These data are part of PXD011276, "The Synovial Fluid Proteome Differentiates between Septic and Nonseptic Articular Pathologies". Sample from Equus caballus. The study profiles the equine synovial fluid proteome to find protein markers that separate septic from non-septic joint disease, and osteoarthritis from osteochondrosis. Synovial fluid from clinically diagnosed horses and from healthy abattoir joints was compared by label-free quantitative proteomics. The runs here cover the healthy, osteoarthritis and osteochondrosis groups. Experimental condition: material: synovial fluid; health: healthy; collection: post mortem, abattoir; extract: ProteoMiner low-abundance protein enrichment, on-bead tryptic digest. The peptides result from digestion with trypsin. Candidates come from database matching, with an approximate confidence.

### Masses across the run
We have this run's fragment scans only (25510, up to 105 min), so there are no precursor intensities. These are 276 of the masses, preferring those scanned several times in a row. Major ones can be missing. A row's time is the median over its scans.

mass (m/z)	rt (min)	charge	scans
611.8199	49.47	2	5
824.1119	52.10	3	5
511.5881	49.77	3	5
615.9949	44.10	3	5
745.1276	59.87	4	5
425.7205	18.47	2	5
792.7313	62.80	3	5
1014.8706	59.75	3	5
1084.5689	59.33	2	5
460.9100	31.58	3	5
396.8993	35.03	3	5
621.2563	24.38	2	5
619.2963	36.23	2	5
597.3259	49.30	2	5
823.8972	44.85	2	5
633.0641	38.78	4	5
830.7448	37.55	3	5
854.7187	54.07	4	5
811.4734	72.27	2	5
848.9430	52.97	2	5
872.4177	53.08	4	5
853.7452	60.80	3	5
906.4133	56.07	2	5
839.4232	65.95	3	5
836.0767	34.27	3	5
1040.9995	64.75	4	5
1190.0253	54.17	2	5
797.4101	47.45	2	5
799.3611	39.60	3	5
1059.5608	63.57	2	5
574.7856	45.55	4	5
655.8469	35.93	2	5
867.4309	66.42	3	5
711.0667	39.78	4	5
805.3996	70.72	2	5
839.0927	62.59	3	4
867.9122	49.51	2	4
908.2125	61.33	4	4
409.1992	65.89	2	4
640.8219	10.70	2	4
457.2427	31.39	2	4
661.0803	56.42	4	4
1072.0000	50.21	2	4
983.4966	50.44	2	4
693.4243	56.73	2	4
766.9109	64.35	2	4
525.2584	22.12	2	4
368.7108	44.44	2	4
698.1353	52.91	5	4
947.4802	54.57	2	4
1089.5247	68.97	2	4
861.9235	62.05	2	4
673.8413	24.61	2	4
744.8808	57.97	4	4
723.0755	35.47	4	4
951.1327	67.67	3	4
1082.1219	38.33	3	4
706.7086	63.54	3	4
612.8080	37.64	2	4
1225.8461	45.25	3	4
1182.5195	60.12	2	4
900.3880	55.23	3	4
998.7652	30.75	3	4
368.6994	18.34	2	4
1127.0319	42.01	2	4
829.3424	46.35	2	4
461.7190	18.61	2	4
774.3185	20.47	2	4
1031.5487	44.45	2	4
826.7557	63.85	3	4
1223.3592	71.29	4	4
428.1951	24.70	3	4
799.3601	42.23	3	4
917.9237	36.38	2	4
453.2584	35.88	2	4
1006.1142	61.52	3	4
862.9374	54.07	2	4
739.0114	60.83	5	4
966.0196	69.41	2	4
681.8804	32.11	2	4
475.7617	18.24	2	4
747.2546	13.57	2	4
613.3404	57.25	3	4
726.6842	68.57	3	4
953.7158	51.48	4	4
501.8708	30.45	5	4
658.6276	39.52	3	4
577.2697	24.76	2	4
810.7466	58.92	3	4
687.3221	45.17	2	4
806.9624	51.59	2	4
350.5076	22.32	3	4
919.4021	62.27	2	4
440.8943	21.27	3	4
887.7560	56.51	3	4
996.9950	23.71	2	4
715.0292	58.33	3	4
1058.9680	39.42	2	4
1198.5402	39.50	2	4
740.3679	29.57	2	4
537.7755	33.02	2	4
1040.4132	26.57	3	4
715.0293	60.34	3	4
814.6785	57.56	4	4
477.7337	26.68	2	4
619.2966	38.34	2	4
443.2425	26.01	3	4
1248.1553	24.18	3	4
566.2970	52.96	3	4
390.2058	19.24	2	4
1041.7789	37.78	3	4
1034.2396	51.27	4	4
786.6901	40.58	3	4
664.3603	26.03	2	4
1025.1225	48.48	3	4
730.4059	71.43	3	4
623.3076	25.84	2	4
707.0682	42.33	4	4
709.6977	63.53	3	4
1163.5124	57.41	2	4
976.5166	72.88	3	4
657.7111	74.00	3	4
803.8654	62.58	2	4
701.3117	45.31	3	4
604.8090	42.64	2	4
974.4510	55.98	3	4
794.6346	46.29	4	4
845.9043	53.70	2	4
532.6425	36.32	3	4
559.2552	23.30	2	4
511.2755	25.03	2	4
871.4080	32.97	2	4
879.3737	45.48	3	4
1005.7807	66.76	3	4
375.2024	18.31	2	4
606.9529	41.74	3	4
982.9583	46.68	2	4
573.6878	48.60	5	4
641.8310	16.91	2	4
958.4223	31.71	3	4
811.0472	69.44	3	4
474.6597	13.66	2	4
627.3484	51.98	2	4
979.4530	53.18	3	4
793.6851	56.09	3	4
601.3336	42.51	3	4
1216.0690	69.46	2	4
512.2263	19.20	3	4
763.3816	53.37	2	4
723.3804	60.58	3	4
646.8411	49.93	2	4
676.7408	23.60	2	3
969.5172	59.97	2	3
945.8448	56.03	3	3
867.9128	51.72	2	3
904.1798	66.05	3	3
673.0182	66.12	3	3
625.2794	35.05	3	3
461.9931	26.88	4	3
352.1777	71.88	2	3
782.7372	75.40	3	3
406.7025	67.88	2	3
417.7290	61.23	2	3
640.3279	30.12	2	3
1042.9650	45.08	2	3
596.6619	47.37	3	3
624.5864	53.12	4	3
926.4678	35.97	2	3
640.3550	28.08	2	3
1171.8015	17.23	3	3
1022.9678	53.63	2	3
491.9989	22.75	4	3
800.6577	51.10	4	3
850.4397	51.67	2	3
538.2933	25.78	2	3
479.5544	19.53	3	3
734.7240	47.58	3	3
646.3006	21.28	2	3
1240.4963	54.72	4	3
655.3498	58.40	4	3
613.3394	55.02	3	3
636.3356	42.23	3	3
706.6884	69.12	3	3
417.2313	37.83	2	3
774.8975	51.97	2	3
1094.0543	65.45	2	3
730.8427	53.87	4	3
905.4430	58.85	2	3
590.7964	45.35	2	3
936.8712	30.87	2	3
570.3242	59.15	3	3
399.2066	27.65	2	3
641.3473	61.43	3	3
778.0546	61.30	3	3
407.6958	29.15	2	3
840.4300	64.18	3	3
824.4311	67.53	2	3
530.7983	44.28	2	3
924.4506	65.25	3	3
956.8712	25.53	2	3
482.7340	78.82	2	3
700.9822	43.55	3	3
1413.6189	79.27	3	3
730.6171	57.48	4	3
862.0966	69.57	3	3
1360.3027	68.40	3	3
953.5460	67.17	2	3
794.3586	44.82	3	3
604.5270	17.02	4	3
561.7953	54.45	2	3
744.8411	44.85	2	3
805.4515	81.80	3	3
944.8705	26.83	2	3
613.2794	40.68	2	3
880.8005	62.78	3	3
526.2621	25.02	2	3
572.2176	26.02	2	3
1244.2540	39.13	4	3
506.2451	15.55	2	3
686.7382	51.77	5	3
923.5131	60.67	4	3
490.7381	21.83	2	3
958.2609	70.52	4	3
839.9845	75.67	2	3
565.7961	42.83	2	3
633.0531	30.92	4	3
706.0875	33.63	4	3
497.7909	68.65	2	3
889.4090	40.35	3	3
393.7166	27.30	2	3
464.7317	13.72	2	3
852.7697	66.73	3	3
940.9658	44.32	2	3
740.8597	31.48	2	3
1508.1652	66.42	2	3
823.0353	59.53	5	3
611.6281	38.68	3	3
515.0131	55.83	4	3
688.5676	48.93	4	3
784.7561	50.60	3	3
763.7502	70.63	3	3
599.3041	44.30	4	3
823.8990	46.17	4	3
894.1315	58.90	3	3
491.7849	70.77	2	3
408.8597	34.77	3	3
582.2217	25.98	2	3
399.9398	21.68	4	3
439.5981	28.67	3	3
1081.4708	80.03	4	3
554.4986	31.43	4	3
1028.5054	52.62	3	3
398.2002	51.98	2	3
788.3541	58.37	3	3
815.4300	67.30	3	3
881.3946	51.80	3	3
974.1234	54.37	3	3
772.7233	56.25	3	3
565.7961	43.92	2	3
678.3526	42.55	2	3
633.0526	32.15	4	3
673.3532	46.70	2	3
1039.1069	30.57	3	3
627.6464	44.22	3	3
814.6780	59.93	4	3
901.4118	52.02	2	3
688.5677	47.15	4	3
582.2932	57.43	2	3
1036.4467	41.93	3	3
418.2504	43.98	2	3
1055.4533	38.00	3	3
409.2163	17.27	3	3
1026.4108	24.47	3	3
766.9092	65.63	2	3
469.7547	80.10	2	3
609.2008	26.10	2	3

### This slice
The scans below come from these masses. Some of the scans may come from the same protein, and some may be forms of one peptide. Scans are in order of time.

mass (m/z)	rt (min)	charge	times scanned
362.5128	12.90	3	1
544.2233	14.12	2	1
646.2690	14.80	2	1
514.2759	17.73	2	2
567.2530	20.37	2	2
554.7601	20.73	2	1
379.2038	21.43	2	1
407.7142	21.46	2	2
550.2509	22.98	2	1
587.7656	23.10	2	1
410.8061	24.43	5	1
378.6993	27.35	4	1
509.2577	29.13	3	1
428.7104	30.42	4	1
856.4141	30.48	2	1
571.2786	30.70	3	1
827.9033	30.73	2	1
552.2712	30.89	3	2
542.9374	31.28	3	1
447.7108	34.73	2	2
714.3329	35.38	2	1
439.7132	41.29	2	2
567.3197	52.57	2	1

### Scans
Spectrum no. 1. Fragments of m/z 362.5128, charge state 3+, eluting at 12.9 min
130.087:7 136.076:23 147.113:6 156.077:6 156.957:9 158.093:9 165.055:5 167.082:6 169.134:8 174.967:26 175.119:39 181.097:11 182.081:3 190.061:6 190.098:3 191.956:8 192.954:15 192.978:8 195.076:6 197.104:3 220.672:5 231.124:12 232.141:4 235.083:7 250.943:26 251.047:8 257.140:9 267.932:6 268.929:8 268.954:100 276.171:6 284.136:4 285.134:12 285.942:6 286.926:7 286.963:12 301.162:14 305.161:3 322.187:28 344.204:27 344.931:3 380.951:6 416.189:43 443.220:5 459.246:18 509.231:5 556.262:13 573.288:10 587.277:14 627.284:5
Proposed peptides:
1. SGRDPNHFR (very strong, 99%)
From: a variant or close relative of Serum amyloid A protein (SAA1, P19857)
Interpreted peaks:
175.12  y1
322.19  y2
459.25  y3
573.29  y4
301.16  b3
416.19  b4
627.28  b6
158.09  y1-NH3
305.16  y2-NH3
556.26  y4-NH3
284.14  b3-NH3

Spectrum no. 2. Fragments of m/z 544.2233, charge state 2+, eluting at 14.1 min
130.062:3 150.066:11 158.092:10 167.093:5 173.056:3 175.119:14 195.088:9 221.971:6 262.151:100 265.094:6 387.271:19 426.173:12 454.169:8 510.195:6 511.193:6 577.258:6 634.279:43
Proposed peptides:
1. GDSGHGAEDSR (very strong, 99%)
From: a variant or close relative of Serum amyloid A protein (SAA1, P19857)
Interpreted peaks:
175.12  y1
262.15  y2
577.26  y5
634.28  y6
173.06  b2
454.17  b5
511.19  b6
158.09  y1-NH3
426.17  a5
167.09  int GH-CO
195.09  int GH

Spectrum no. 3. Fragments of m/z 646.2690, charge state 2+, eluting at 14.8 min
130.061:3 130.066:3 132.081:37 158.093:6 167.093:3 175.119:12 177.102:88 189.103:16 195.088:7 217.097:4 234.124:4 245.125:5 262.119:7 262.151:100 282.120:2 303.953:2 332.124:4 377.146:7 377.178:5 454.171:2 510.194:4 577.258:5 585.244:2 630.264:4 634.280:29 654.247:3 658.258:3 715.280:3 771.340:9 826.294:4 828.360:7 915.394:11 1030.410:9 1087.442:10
Relative to scan 2, the neutral mass is about 204.09 Da heavier. The peaks in common include that scan's y1, y2, y5 and y6. Shifted by that mass: scan 2's b2 to 377.15 (b3 here), b5 to 658.26 (b6 here), b6 to 715.28 (b7 here).
Proposed peptides:
1. [+57.0215]-FGDSGHGAEDSR (strong, 90%)
From: a variant or close relative of Serum amyloid A protein (SAA1, P19857)
Interpreted peaks:
175.12  y1
262.15  y2
377.18  y3
577.26  y5
634.28  y6
771.34  y7
828.36  y8
915.39  y9
1087.44  y11
262.12  b2
377.15  b3
658.26  b6
715.28  b7
158.09  y1-NH3
245.13  y2-NH3
177.10  a1
234.12  a2
630.26  a6
167.09  int GH-CO
195.09  int GH
282.12  int SGH

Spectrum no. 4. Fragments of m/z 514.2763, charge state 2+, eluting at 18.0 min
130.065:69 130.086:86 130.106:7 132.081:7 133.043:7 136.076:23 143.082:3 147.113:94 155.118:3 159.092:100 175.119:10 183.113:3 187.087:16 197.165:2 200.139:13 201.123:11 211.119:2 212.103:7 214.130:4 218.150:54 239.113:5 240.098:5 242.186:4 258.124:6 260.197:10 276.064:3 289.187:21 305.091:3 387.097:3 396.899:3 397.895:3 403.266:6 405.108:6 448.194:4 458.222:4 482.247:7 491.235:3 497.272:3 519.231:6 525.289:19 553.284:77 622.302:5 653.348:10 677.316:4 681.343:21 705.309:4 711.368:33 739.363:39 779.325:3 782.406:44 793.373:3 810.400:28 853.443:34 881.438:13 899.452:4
Proposed peptides:
1. [+57.0215]-RGPGGAWAAK (weak, 60%)
From: Serum amyloid A protein (SAA1, P19857), if the peptide is right
Interpreted peaks:
147.11  y1
218.15  y2
289.19  y3
214.13  b1
482.25  b5
553.28  b6
739.36  b7
810.40  b8
881.44  b9
130.09  y1-NH3
200.14  y2-H2O
201.12  y2-NH3
793.37  b8-NH3
525.29  a6
711.37  a7
782.41  a8
853.44  a9
143.08  int AA
212.10  int GPG
258.12  int AW
159.09  imm(W)

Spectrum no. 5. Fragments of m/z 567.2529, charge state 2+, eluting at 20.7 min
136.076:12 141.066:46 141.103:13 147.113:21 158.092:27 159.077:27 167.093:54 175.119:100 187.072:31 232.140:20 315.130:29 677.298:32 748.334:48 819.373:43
Proposed peptides:
1. ADQAANEW[+15.9949]GR (moderate, 70%)
From: Serum amyloid A protein (SAA1, P19857), if the peptide is right
Interpreted peaks:
175.12  y1
232.14  y2
677.30  y5
748.33  y6
819.37  y7
187.07  b2
315.13  b3
158.09  y1-NH3
159.08  a2

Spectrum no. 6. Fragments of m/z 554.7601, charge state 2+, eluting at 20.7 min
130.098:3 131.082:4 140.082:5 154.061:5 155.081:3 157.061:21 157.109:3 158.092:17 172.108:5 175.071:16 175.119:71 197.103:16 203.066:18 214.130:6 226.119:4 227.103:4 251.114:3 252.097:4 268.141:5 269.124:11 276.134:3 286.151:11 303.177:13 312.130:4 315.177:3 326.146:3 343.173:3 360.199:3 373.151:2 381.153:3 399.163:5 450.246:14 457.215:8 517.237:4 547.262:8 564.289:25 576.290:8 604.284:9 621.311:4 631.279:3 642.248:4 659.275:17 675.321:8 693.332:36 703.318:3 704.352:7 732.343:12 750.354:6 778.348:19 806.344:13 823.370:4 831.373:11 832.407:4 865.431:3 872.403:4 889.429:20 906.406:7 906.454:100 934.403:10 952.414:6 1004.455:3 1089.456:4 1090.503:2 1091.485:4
Proposed peptides:
1. SDGRENFQR (very strong, 99%)
From: a variant or close relative of Serum amyloid A protein (SAA1, P19857)
Interpreted peaks:
175.12  y1
303.18  y2
450.25  y3
564.29  y4
693.33  y5
906.45  y7
203.07  b2
659.28  b6
806.34  b7
934.40  b8
157.11  y1-H2O
158.09  y1-NH3
286.15  y2-NH3
547.26  y4-NH3
675.32  y5-H2O
832.41  y6-NH3
889.43  y7-NH3
1004.46  y8-NH3
399.16  b4-NH3
642.25  b6-NH3
175.07  a2
631.28  a6
778.35  a7
906.41  a8
214.13  int GR
276.13  int FQ
343.17  int GRE
457.22  int GREN

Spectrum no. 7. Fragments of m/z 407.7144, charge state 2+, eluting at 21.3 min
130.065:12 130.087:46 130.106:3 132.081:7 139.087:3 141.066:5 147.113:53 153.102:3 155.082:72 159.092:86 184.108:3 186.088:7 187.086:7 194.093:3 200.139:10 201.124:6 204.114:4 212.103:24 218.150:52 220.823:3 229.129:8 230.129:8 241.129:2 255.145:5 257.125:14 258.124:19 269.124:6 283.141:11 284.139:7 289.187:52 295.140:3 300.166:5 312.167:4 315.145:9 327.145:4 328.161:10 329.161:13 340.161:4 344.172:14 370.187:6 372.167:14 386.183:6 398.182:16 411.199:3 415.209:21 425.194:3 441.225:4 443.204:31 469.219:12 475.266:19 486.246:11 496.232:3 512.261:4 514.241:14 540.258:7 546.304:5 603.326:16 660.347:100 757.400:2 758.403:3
Proposed peptides:
1. GPGGAWAAK (very strong, 99%)
From: Serum amyloid A protein (SAA1, P19857)
Interpreted peaks:
147.11  y1
218.15  y2
289.19  y3
475.27  y4
546.30  y5
603.33  y6
660.35  y7
757.40  y8
155.08  b2
212.10  b3
269.12  b4
340.16  b5
130.09  y1-NH3
200.14  y2-H2O
201.12  y2-NH3
194.09  b3-H2O
184.11  a3
241.13  a4
312.17  a5
186.09  int GGA
230.13  int AW-CO
258.12  int AW
283.14  int PGGA
315.15  int GAW
329.16  int AWA
372.17  int GGAW
386.18  int GAWA
469.22  int PGGAW
540.26  int PGGAWA
159.09  imm(W)

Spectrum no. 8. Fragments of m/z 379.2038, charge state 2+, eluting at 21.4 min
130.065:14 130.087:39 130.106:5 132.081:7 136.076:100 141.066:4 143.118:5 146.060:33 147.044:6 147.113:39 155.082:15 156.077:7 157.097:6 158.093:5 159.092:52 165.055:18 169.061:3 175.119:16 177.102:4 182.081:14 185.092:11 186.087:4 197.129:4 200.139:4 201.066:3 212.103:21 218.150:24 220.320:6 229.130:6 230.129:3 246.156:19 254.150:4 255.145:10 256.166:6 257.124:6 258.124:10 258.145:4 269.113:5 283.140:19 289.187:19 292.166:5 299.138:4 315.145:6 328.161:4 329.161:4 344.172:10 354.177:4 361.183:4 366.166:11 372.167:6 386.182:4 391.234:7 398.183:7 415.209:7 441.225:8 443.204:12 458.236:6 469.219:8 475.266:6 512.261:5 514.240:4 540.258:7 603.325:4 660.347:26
Compared with scan 7, this peptide measures about 57.02 Da lighter. The peaks in common include that scan's y1, y2, y3, y4, y6 and y7. Shifted by that mass: scan 7's b3 to 155.08 (b2 here), b4 to 212.10 (b3 here), b5 to 283.14 (b4 here).
Proposed peptides:
1. PGGAWAAK (very strong, 99%)
From: Serum amyloid A protein (SAA1, P19857)
Interpreted peaks:
147.11  y1
218.15  y2
289.19  y3
475.27  y4
603.33  y6
660.35  y7
155.08  b2
212.10  b3
283.14  b4
469.22  b5
540.26  b6
130.09  y1-NH3
200.14  y2-H2O
458.24  y4-NH3
255.15  a4
441.23  a5
512.26  a6
186.09  int GGA
315.15  int GAW
329.16  int AWA
372.17  int GGAW
386.18  int GAWA
159.09  imm(W)

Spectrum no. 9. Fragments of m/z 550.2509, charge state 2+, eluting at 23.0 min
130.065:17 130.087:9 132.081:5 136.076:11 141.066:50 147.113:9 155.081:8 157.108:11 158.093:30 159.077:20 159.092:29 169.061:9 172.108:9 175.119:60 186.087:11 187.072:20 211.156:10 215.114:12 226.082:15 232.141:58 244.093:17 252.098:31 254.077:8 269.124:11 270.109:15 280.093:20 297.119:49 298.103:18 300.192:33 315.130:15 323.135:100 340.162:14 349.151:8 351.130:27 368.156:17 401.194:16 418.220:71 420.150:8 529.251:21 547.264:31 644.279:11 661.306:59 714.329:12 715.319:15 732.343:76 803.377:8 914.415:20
Proposed peptides:
1. AD[-18.0106]QAANEWGR (strong, 85%)
From: Serum amyloid A protein (SAA1, P19857)
Interpreted peaks:
175.12  y1
232.14  y2
418.22  y3
547.26  y4
661.31  y5
732.34  y6
803.38  y7
169.06  b2
297.12  b3
368.16  b4
157.11  y1-H2O
158.09  y1-NH3
215.11  y2-NH3
401.19  y3-NH3
529.25  y4-H2O
644.28  y5-NH3
714.33  y6-H2O
715.32  y6-NH3
914.42  y8-NH3
280.09  b3-NH3
351.13  b4-NH3
141.07  a2
269.12  a3
340.16  a4
186.09  int AN
226.08  int D[-18.0106]Q
244.09  int NE
315.13  int ANE
159.09  imm(W)

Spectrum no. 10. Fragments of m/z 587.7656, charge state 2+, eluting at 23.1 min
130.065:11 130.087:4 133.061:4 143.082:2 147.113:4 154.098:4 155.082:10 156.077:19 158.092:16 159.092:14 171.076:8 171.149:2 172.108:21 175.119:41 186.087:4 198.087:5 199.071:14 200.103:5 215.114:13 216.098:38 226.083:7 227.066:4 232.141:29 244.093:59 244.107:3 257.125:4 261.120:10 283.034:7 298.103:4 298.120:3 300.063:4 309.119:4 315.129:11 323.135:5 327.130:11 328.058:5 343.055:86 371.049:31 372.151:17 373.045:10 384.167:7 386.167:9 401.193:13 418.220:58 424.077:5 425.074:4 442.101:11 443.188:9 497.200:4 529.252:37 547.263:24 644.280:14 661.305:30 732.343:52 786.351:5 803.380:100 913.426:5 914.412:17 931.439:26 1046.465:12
Against scan 9, the neutral mass is about 75.03 Da heavier. Recurring here: that scan's y1, y2, y3, y4, y5, y6 and y7. Shifted by that mass: that scan's b2 to 244.09, b3 to 372.15, b4 to 443.19.
Proposed peptides:
1. [+57.0215]-ADQAANEWGR (strong, 90%)
From: Serum amyloid A protein (SAA1, P19857)
Interpreted peaks:
175.12  y1
232.14  y2
418.22  y3
547.26  y4
661.31  y5
732.34  y6
803.38  y7
931.44  y8
1046.47  y9
244.09  b2
372.15  b3
443.19  b4
158.09  y1-NH3
215.11  y2-NH3
401.19  y3-NH3
529.25  y4-H2O
644.28  y5-NH3
786.35  y7-NH3
913.43  y8-H2O
914.41  y8-NH3
226.08  b2-H2O
497.20  b5-NH3
216.10  a2
143.08  int AA
172.11  int QA-CO
186.09  int AN
200.10  int QA
244.11  int WG
257.13  int AAN
315.13  int DQA
386.17  int DQAA
159.09  imm(W)

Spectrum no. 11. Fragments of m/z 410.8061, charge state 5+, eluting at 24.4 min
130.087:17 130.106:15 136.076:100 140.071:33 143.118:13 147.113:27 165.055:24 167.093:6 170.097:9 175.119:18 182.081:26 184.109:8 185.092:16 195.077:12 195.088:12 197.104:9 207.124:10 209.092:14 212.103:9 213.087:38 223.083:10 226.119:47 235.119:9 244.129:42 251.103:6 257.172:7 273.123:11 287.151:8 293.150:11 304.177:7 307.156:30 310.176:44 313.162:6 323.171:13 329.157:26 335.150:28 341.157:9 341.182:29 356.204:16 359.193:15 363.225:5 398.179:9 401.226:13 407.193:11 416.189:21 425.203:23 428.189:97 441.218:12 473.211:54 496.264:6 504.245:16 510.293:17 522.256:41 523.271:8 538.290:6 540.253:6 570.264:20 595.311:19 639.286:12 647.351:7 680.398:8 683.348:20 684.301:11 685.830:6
Proposed peptides:
1. [+57.0215]-SGRDPNHFRPHGLPDKY (very weak, 35%)
From: a variant or close relative of Serum amyloid A protein (SAA1, P19857), if the peptide is right
Interpreted peaks:
182.08  y1
310.18  y2
425.20  y3
522.26  y4
473.21  b4
570.26  b5
684.30  b6
293.15  y2-NH3
407.19  y3-H2O
504.25  y4-H2O
341.16  b3-NH3
329.16  int GRD
341.18  int PDK
538.29  int HFRP
136.08  imm(Y)

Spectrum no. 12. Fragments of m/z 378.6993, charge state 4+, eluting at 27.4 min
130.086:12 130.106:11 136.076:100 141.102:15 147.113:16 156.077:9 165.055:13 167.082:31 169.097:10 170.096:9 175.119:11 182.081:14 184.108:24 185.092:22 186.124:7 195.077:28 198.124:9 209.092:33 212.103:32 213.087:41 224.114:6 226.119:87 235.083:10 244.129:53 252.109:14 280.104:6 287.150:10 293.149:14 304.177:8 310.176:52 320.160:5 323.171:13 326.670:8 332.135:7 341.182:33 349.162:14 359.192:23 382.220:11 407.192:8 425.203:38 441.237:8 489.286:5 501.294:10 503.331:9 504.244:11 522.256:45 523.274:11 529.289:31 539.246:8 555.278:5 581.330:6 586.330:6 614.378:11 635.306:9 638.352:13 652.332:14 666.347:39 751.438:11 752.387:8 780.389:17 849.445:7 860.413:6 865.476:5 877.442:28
Proposed peptides:
1. PNHFRPAGLPDKY (very strong, 99%)
From: a variant or close relative of Serum amyloid A protein (SAA1, P19857)
Interpreted peaks:
182.08  y1
310.18  y2
425.20  y3
522.26  y4
212.10  b2
349.16  b3
652.33  b5
326.67  b5 2+
877.44  b8
293.15  b8 3+
407.19  y3-H2O
504.24  y4-H2O
195.08  b2-NH3
332.14  b3-NH3
635.31  b5-NH3
860.41  b8-NH3
184.11  a2
849.45  a8
226.12  int PAG
341.18  int PDK
382.22  int RPAG
441.24  int HFR
555.28  int NHFR
136.08  imm(Y)

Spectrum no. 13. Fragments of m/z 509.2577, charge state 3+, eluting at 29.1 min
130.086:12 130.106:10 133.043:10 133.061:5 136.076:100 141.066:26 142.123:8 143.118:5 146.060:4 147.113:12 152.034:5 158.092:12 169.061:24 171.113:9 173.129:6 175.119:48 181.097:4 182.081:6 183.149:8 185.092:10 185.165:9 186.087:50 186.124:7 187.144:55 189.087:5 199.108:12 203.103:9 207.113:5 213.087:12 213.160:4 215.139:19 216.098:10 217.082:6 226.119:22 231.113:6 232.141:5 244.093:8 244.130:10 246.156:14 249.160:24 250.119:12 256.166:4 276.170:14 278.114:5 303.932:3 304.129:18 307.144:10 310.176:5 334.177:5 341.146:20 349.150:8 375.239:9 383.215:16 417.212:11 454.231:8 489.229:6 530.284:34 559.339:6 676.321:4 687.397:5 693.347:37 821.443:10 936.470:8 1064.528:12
Proposed peptides:
1. ANYIGADKYFHAR (very strong, 99%)
From: Serum amyloid A protein (SAA1, P19857)
Interpreted peaks:
175.12  y1
246.16  y2
383.22  y3
530.28  y4
693.35  y5
821.44  y6
936.47  y7
1064.53  y9
186.09  b2
349.15  b3
417.21  b8 2+
676.32  b12 2+
169.06  b2-NH3
158.09  a2
143.12  int IG-CO
171.11  int IG
244.09  int GAD
244.13  int DK
250.12  int NY-CO
278.11  int NY
334.18  int YIG
136.08  imm(Y)

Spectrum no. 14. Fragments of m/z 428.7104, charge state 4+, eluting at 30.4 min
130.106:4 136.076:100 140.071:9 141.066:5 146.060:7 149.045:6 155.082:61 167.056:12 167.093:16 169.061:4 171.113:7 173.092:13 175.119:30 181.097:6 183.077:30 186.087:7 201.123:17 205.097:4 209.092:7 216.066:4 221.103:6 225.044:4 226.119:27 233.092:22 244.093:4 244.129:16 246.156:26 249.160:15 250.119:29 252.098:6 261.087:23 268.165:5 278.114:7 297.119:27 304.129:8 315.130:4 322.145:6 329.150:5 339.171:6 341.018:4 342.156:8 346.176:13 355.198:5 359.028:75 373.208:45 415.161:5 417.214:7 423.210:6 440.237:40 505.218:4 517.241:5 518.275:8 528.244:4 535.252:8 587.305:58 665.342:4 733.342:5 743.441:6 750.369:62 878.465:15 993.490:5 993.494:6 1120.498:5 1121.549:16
Proposed peptides:
1. EANYIGADKYFH[+57.0215]AR (strong, 90%)
From: Serum amyloid A protein (SAA1, P19857)
Interpreted peaks:
175.12  y1
246.16  y2
440.24  y3
587.31  y4
750.37  y5
878.47  y6
993.49  y7
1121.55  y9
315.13  b3
423.21  y3-NH3
733.34  y5-NH3
183.08  b2-H2O
297.12  b3-H2O
173.09  a2
171.11  int IG
186.09  int AN
244.09  int GAD
244.13  int DK
250.12  int NY-CO
278.11  int NY
342.16  int FH[+57.0215]
505.22  int YFH[+57.0215]
136.08  imm(Y)

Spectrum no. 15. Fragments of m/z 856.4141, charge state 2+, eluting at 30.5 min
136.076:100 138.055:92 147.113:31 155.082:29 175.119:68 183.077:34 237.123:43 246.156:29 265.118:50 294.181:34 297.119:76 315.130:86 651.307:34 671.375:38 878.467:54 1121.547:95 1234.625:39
Proposed peptides:
1. EANYIGADKYFH[+57.0215]AR (very weak, 30%)
2. EANYIGADK[+57.0215]YFHAR (very weak, 10%)
Same sequence; the site is what is uncertain.
From: Serum amyloid A protein (SAA1, P19857), if the peptide is right
Interpreted peaks (best match):
175.12  y1
246.16  y2
878.47  y6
1121.55  y9
1234.63  y10
315.13  b3
183.08  b2-H2O
297.12  b3-H2O
136.08  imm(Y)

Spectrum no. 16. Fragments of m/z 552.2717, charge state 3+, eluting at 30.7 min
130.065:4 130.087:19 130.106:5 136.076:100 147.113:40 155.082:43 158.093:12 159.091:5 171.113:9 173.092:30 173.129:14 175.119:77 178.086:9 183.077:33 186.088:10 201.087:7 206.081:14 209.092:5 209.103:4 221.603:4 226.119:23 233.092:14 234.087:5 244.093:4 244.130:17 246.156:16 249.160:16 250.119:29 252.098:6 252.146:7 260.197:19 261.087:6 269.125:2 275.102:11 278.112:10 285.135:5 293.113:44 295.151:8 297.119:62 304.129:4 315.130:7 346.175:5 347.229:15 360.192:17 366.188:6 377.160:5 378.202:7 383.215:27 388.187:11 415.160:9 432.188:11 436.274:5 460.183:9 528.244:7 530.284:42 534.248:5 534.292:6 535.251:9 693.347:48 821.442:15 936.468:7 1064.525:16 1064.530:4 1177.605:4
Compared with scan 14, this peptide measures about 57.02 Da lighter. Shared peaks include scan 14's b3, y1 and y2. Shifted by that mass: that scan's y3 to 383.22, y4 to 530.28, y5 to 693.35, y6 to 821.44, y7 to 936.47.
Proposed peptides:
1. EANYIGADKYFHAR (very strong, 99%)
From: Serum amyloid A protein (SAA1, P19857)
Interpreted peaks:
175.12  y1
246.16  y2
383.22  y3
530.28  y4
693.35  y5
821.44  y6
936.47  y7
1064.53  y9
1177.61  y10
201.09  b2
315.13  b3
158.09  y1-NH3
366.19  y3-NH3
183.08  b2-H2O
297.12  b3-H2O
460.18  b4-H2O
173.09  a2
171.11  int IG
186.09  int AN
209.10  int HA
244.09  int GAD
244.13  int DK
250.12  int NY-CO
278.11  int NY
285.14  int FH
136.08  imm(Y)

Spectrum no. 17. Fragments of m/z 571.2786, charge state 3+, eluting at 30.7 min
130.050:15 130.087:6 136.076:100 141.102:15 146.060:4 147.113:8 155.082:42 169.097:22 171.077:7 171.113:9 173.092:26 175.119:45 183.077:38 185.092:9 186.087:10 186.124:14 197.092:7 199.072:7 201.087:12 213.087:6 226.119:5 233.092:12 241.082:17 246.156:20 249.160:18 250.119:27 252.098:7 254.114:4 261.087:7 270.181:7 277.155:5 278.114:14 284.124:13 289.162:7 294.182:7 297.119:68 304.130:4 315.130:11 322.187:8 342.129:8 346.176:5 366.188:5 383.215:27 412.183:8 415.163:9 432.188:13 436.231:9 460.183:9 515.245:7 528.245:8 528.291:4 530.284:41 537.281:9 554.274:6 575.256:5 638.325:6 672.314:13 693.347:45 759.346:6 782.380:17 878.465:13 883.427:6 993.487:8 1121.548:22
The same neutral mass as scan 14, in a different charge state and at about the same time. A modification may sit on another residue here, which would move the fragments between the two sites. Shared peaks include scan 14's b3, y1, y2, y6, y7 and y9.
Proposed peptides:
1. EANYIGADK[+57.0215]YFHAR (strong, 90%)
From: Serum amyloid A protein (SAA1, P19857)
Interpreted peaks:
175.12  y1
246.16  y2
383.22  y3
530.28  y4
693.35  y5
878.47  y6
993.49  y7
1121.55  y9
201.09  b2
315.13  b3
366.19  y3-NH3
183.08  b2-H2O
297.12  b3-H2O
460.18  b4-H2O
173.09  a2
171.11  int IG
186.09  int AN
249.16  int YI-CO
250.12  int NY-CO
277.16  int YI
278.11  int NY
136.08  imm(Y)

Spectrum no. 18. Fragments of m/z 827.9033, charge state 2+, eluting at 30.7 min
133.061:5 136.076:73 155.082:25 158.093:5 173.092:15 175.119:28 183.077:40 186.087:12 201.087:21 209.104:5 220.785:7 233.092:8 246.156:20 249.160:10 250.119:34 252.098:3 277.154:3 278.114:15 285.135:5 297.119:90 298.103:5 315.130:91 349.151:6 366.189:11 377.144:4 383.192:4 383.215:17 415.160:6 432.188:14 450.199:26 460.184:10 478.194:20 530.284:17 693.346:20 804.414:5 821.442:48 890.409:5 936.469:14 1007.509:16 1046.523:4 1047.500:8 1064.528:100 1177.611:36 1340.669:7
Same neutral mass as scan 16, at another charge and at about the same time. Shared peaks include that scan's y2, y3, y4, y5, y6, y7, y9 and y10.
Proposed peptides:
1. EANYIGADKYFHAR (very strong, 99%)
From: Serum amyloid A protein (SAA1, P19857)
Interpreted peaks:
175.12  y1
246.16  y2
383.22  y3
530.28  y4
693.35  y5
821.44  y6
936.47  y7
1007.51  y8
1064.53  y9
1177.61  y10
1340.67  y11
201.09  b2
315.13  b3
478.19  b4
158.09  y1-NH3
366.19  y3-NH3
804.41  y6-NH3
1046.52  y9-H2O
1047.50  y9-NH3
183.08  b2-H2O
297.12  b3-H2O
298.10  b3-NH3
460.18  b4-H2O
173.09  a2
450.20  a4
186.09  int AN
209.10  int HA
249.16  int YI-CO
250.12  int NY-CO
277.15  int YI
278.11  int NY
285.14  int FH
349.15  int ANY
136.08  imm(Y)

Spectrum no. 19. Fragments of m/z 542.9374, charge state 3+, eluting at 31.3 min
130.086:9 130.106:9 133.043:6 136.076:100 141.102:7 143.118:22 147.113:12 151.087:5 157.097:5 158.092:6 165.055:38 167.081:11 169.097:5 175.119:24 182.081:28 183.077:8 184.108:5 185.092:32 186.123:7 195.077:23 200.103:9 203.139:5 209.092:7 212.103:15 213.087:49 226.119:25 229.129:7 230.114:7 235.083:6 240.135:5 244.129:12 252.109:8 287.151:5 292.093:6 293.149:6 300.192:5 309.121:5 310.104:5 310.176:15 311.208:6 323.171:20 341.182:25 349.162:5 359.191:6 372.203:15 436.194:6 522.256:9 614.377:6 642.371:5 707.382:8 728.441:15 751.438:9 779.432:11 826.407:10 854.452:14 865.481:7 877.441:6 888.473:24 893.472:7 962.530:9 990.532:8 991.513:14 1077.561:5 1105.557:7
Compared with scan 12, the neutral mass is about 115.02 Da heavier. The peaks in common include scan 12's y1, y2 and y4.
Proposed peptides:
1. DPNHFRPAGLPDKY (strong, 90%)
From: a variant or close relative of Serum amyloid A protein (SAA1, P19857)
Interpreted peaks:
182.08  y1
310.18  y2
522.26  y4
213.09  b2
1105.56  b10
293.15  y2-NH3
195.08  b2-H2O
309.12  b3-H2O
310.10  b3-NH3
185.09  a2
1077.56  a10
226.12  int PAG
341.18  int PDK
349.16  int PNH
136.08  imm(Y)

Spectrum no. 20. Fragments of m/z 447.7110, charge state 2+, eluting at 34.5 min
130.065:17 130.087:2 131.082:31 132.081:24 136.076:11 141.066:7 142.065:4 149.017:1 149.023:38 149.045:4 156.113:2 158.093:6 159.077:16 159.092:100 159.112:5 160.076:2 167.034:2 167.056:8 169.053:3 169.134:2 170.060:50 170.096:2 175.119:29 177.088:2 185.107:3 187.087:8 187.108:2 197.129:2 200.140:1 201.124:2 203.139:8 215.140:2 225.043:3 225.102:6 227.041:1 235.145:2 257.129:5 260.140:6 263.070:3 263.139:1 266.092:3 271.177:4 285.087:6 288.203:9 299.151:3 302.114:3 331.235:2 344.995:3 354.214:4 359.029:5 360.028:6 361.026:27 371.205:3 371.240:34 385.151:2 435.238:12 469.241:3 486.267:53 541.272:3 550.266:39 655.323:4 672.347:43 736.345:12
Proposed peptides:
1. GTWDM[+15.9949]IR (weak, 50%)
2. GTWDM[+15.9949]LR (weak, 50%)
Mass alone cannot separate the I and L versions.
From: Serum amyloid A protein (SAA1, P19857)
Interpreted peaks (best match):
175.12  y1
288.20  y2
435.24  y3
550.27  y4
736.35  y5
159.08  b2
158.09  y1-NH3
271.18  y2-NH3
371.24  y3-CH4SO
486.27  y4-CH4SO
672.35  y5-CH4SO
141.07  b2-H2O
131.08  a2
159.09  imm(W)

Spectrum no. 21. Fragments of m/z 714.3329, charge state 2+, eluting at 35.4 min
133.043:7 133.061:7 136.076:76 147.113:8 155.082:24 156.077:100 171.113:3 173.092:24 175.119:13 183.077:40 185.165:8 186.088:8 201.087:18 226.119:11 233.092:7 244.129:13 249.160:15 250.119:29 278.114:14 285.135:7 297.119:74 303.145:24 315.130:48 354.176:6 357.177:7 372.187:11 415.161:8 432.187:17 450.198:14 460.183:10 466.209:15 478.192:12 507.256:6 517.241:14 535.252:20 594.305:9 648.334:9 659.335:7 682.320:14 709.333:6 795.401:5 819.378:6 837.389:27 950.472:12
Against scan 18, this peptide measures about 227.14 Da lighter. Shared peaks include that scan's b2, b3 and b4. Moved by the same mass: scan 18's y3 to 156.08 (y1 here), y4 to 303.15 (y2 here), y5 to 466.21 (y3 here), y6 to 594.31 (y4 here), y7 to 709.33 (y5 here).
Proposed peptides:
1. EANYIGADKYFH (very strong, 99%)
From: Serum amyloid A protein (SAA1, P19857)
Interpreted peaks:
156.08  y1
303.15  y2
466.21  y3
594.31  y4
709.33  y5
837.39  y7
950.47  y8
201.09  b2
315.13  b3
478.19  b4
285.14  y2-H2O
819.38  y7-H2O
183.08  b2-H2O
297.12  b3-H2O
460.18  b4-H2O
173.09  a2
450.20  a4
171.11  int IG
186.09  int AN
244.13  int DK
250.12  int NY-CO
278.11  int NY
357.18  int IGAD
372.19  int GADK
136.08  imm(Y)

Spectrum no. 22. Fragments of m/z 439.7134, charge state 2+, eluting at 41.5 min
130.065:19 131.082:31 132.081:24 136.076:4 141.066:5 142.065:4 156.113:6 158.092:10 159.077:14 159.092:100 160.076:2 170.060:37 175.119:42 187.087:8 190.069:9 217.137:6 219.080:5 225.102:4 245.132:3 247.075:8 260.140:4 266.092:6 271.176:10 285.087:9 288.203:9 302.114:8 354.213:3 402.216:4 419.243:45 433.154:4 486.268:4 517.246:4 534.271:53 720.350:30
Proposed peptides:
1. GTWDMIR (weak, 50%)
2. GTWDMLR (weak, 50%)
Mass alone cannot separate the I and L versions.
From: Serum amyloid A protein (SAA1, P19857)
Interpreted peaks (best match):
175.12  y1
288.20  y2
419.24  y3
534.27  y4
720.35  y5
159.08  b2
158.09  y1-NH3
271.18  y2-NH3
402.22  y3-NH3
517.25  y4-NH3
141.07  b2-H2O
131.08  a2
217.14  int MI-CO
219.08  int DM-CO
245.13  int MI
247.08  int DM
302.11  int WD
433.15  int WDM
159.09  imm(W)

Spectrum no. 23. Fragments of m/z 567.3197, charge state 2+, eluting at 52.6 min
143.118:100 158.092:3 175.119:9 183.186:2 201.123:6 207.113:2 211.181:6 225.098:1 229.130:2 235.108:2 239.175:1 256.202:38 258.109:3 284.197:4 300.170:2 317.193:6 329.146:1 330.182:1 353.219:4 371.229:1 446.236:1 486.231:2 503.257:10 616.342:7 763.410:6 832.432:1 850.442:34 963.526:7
Proposed peptides:
1. [+57.0215]-LLSFLGEAAR (strong, 90%)
From: Serum amyloid A protein (SAA1, P19857)
Interpreted peaks:
175.12  y1
317.19  y3
446.24  y4
503.26  y5
616.34  y6
763.41  y7
850.44  y8
963.53  y9
284.20  b2
371.23  b3
158.09  y1-NH3
229.13  y2-NH3
300.17  y3-NH3
486.23  y5-NH3
832.43  y8-H2O
353.22  b3-H2O
143.12  a1
256.20  a2
201.12  int LS
207.11  int SF-CO
235.11  int SF
258.11  int GEA
329.15  int GEAA

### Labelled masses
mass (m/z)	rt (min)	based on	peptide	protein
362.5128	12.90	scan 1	SGRDPNHFR	a variant or close relative of SAA1
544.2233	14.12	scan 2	GDSGHGAEDSR	a variant or close relative of SAA1
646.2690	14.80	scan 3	[+57.0215]-FGDSGHGAEDSR	a variant or close relative of SAA1
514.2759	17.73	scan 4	[+57.0215]-RGPGGAWAAK (uncertain)	SAA1, if the peptide is right
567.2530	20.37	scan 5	ADQAANEW[+15.9949]GR (uncertain)	SAA1, if the peptide is right
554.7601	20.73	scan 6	SDGRENFQR	a variant or close relative of SAA1
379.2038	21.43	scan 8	PGGAWAAK	SAA1
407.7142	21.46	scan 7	GPGGAWAAK	SAA1
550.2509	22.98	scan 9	AD[-18.0106]QAANEWGR	SAA1
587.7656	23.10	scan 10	[+57.0215]-ADQAANEWGR	SAA1
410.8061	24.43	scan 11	[+57.0215]-SGRDPNHFRPHGLPDKY (only a guess)	a variant or close relative of SAA1, if the peptide is right
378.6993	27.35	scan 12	PNHFRPAGLPDKY	a variant or close relative of SAA1
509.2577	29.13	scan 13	ANYIGADKYFHAR	SAA1
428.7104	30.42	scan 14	EANYIGADKYFH[+57.0215]AR	SAA1
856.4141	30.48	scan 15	EANYIGADKYFH[+57.0215]AR (only a guess)	SAA1, if the peptide is right
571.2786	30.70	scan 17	EANYIGADK[+57.0215]YFHAR	SAA1
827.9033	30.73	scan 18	EANYIGADKYFHAR	SAA1
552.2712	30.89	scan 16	EANYIGADKYFHAR	SAA1
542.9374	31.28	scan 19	DPNHFRPAGLPDKY	a variant or close relative of SAA1
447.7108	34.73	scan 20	GTWDM[+15.9949]IR (I or L uncertain)	SAA1
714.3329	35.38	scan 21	EANYIGADKYFH	SAA1
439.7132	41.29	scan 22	GTWDMIR (I or L uncertain)	SAA1
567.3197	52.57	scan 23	[+57.0215]-LLSFLGEAAR	SAA1

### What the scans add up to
- Scans 1, 2, 3, 6, 7, 8, 9, 10, 12, 13, 14, 16, 17, 18, 19, 20, 21, 22 and 23: 14 peptides of Serum amyloid A protein (SAA1, P19857) or of its close relatives. Scans 4, 5, 11 and 15 may belong here too.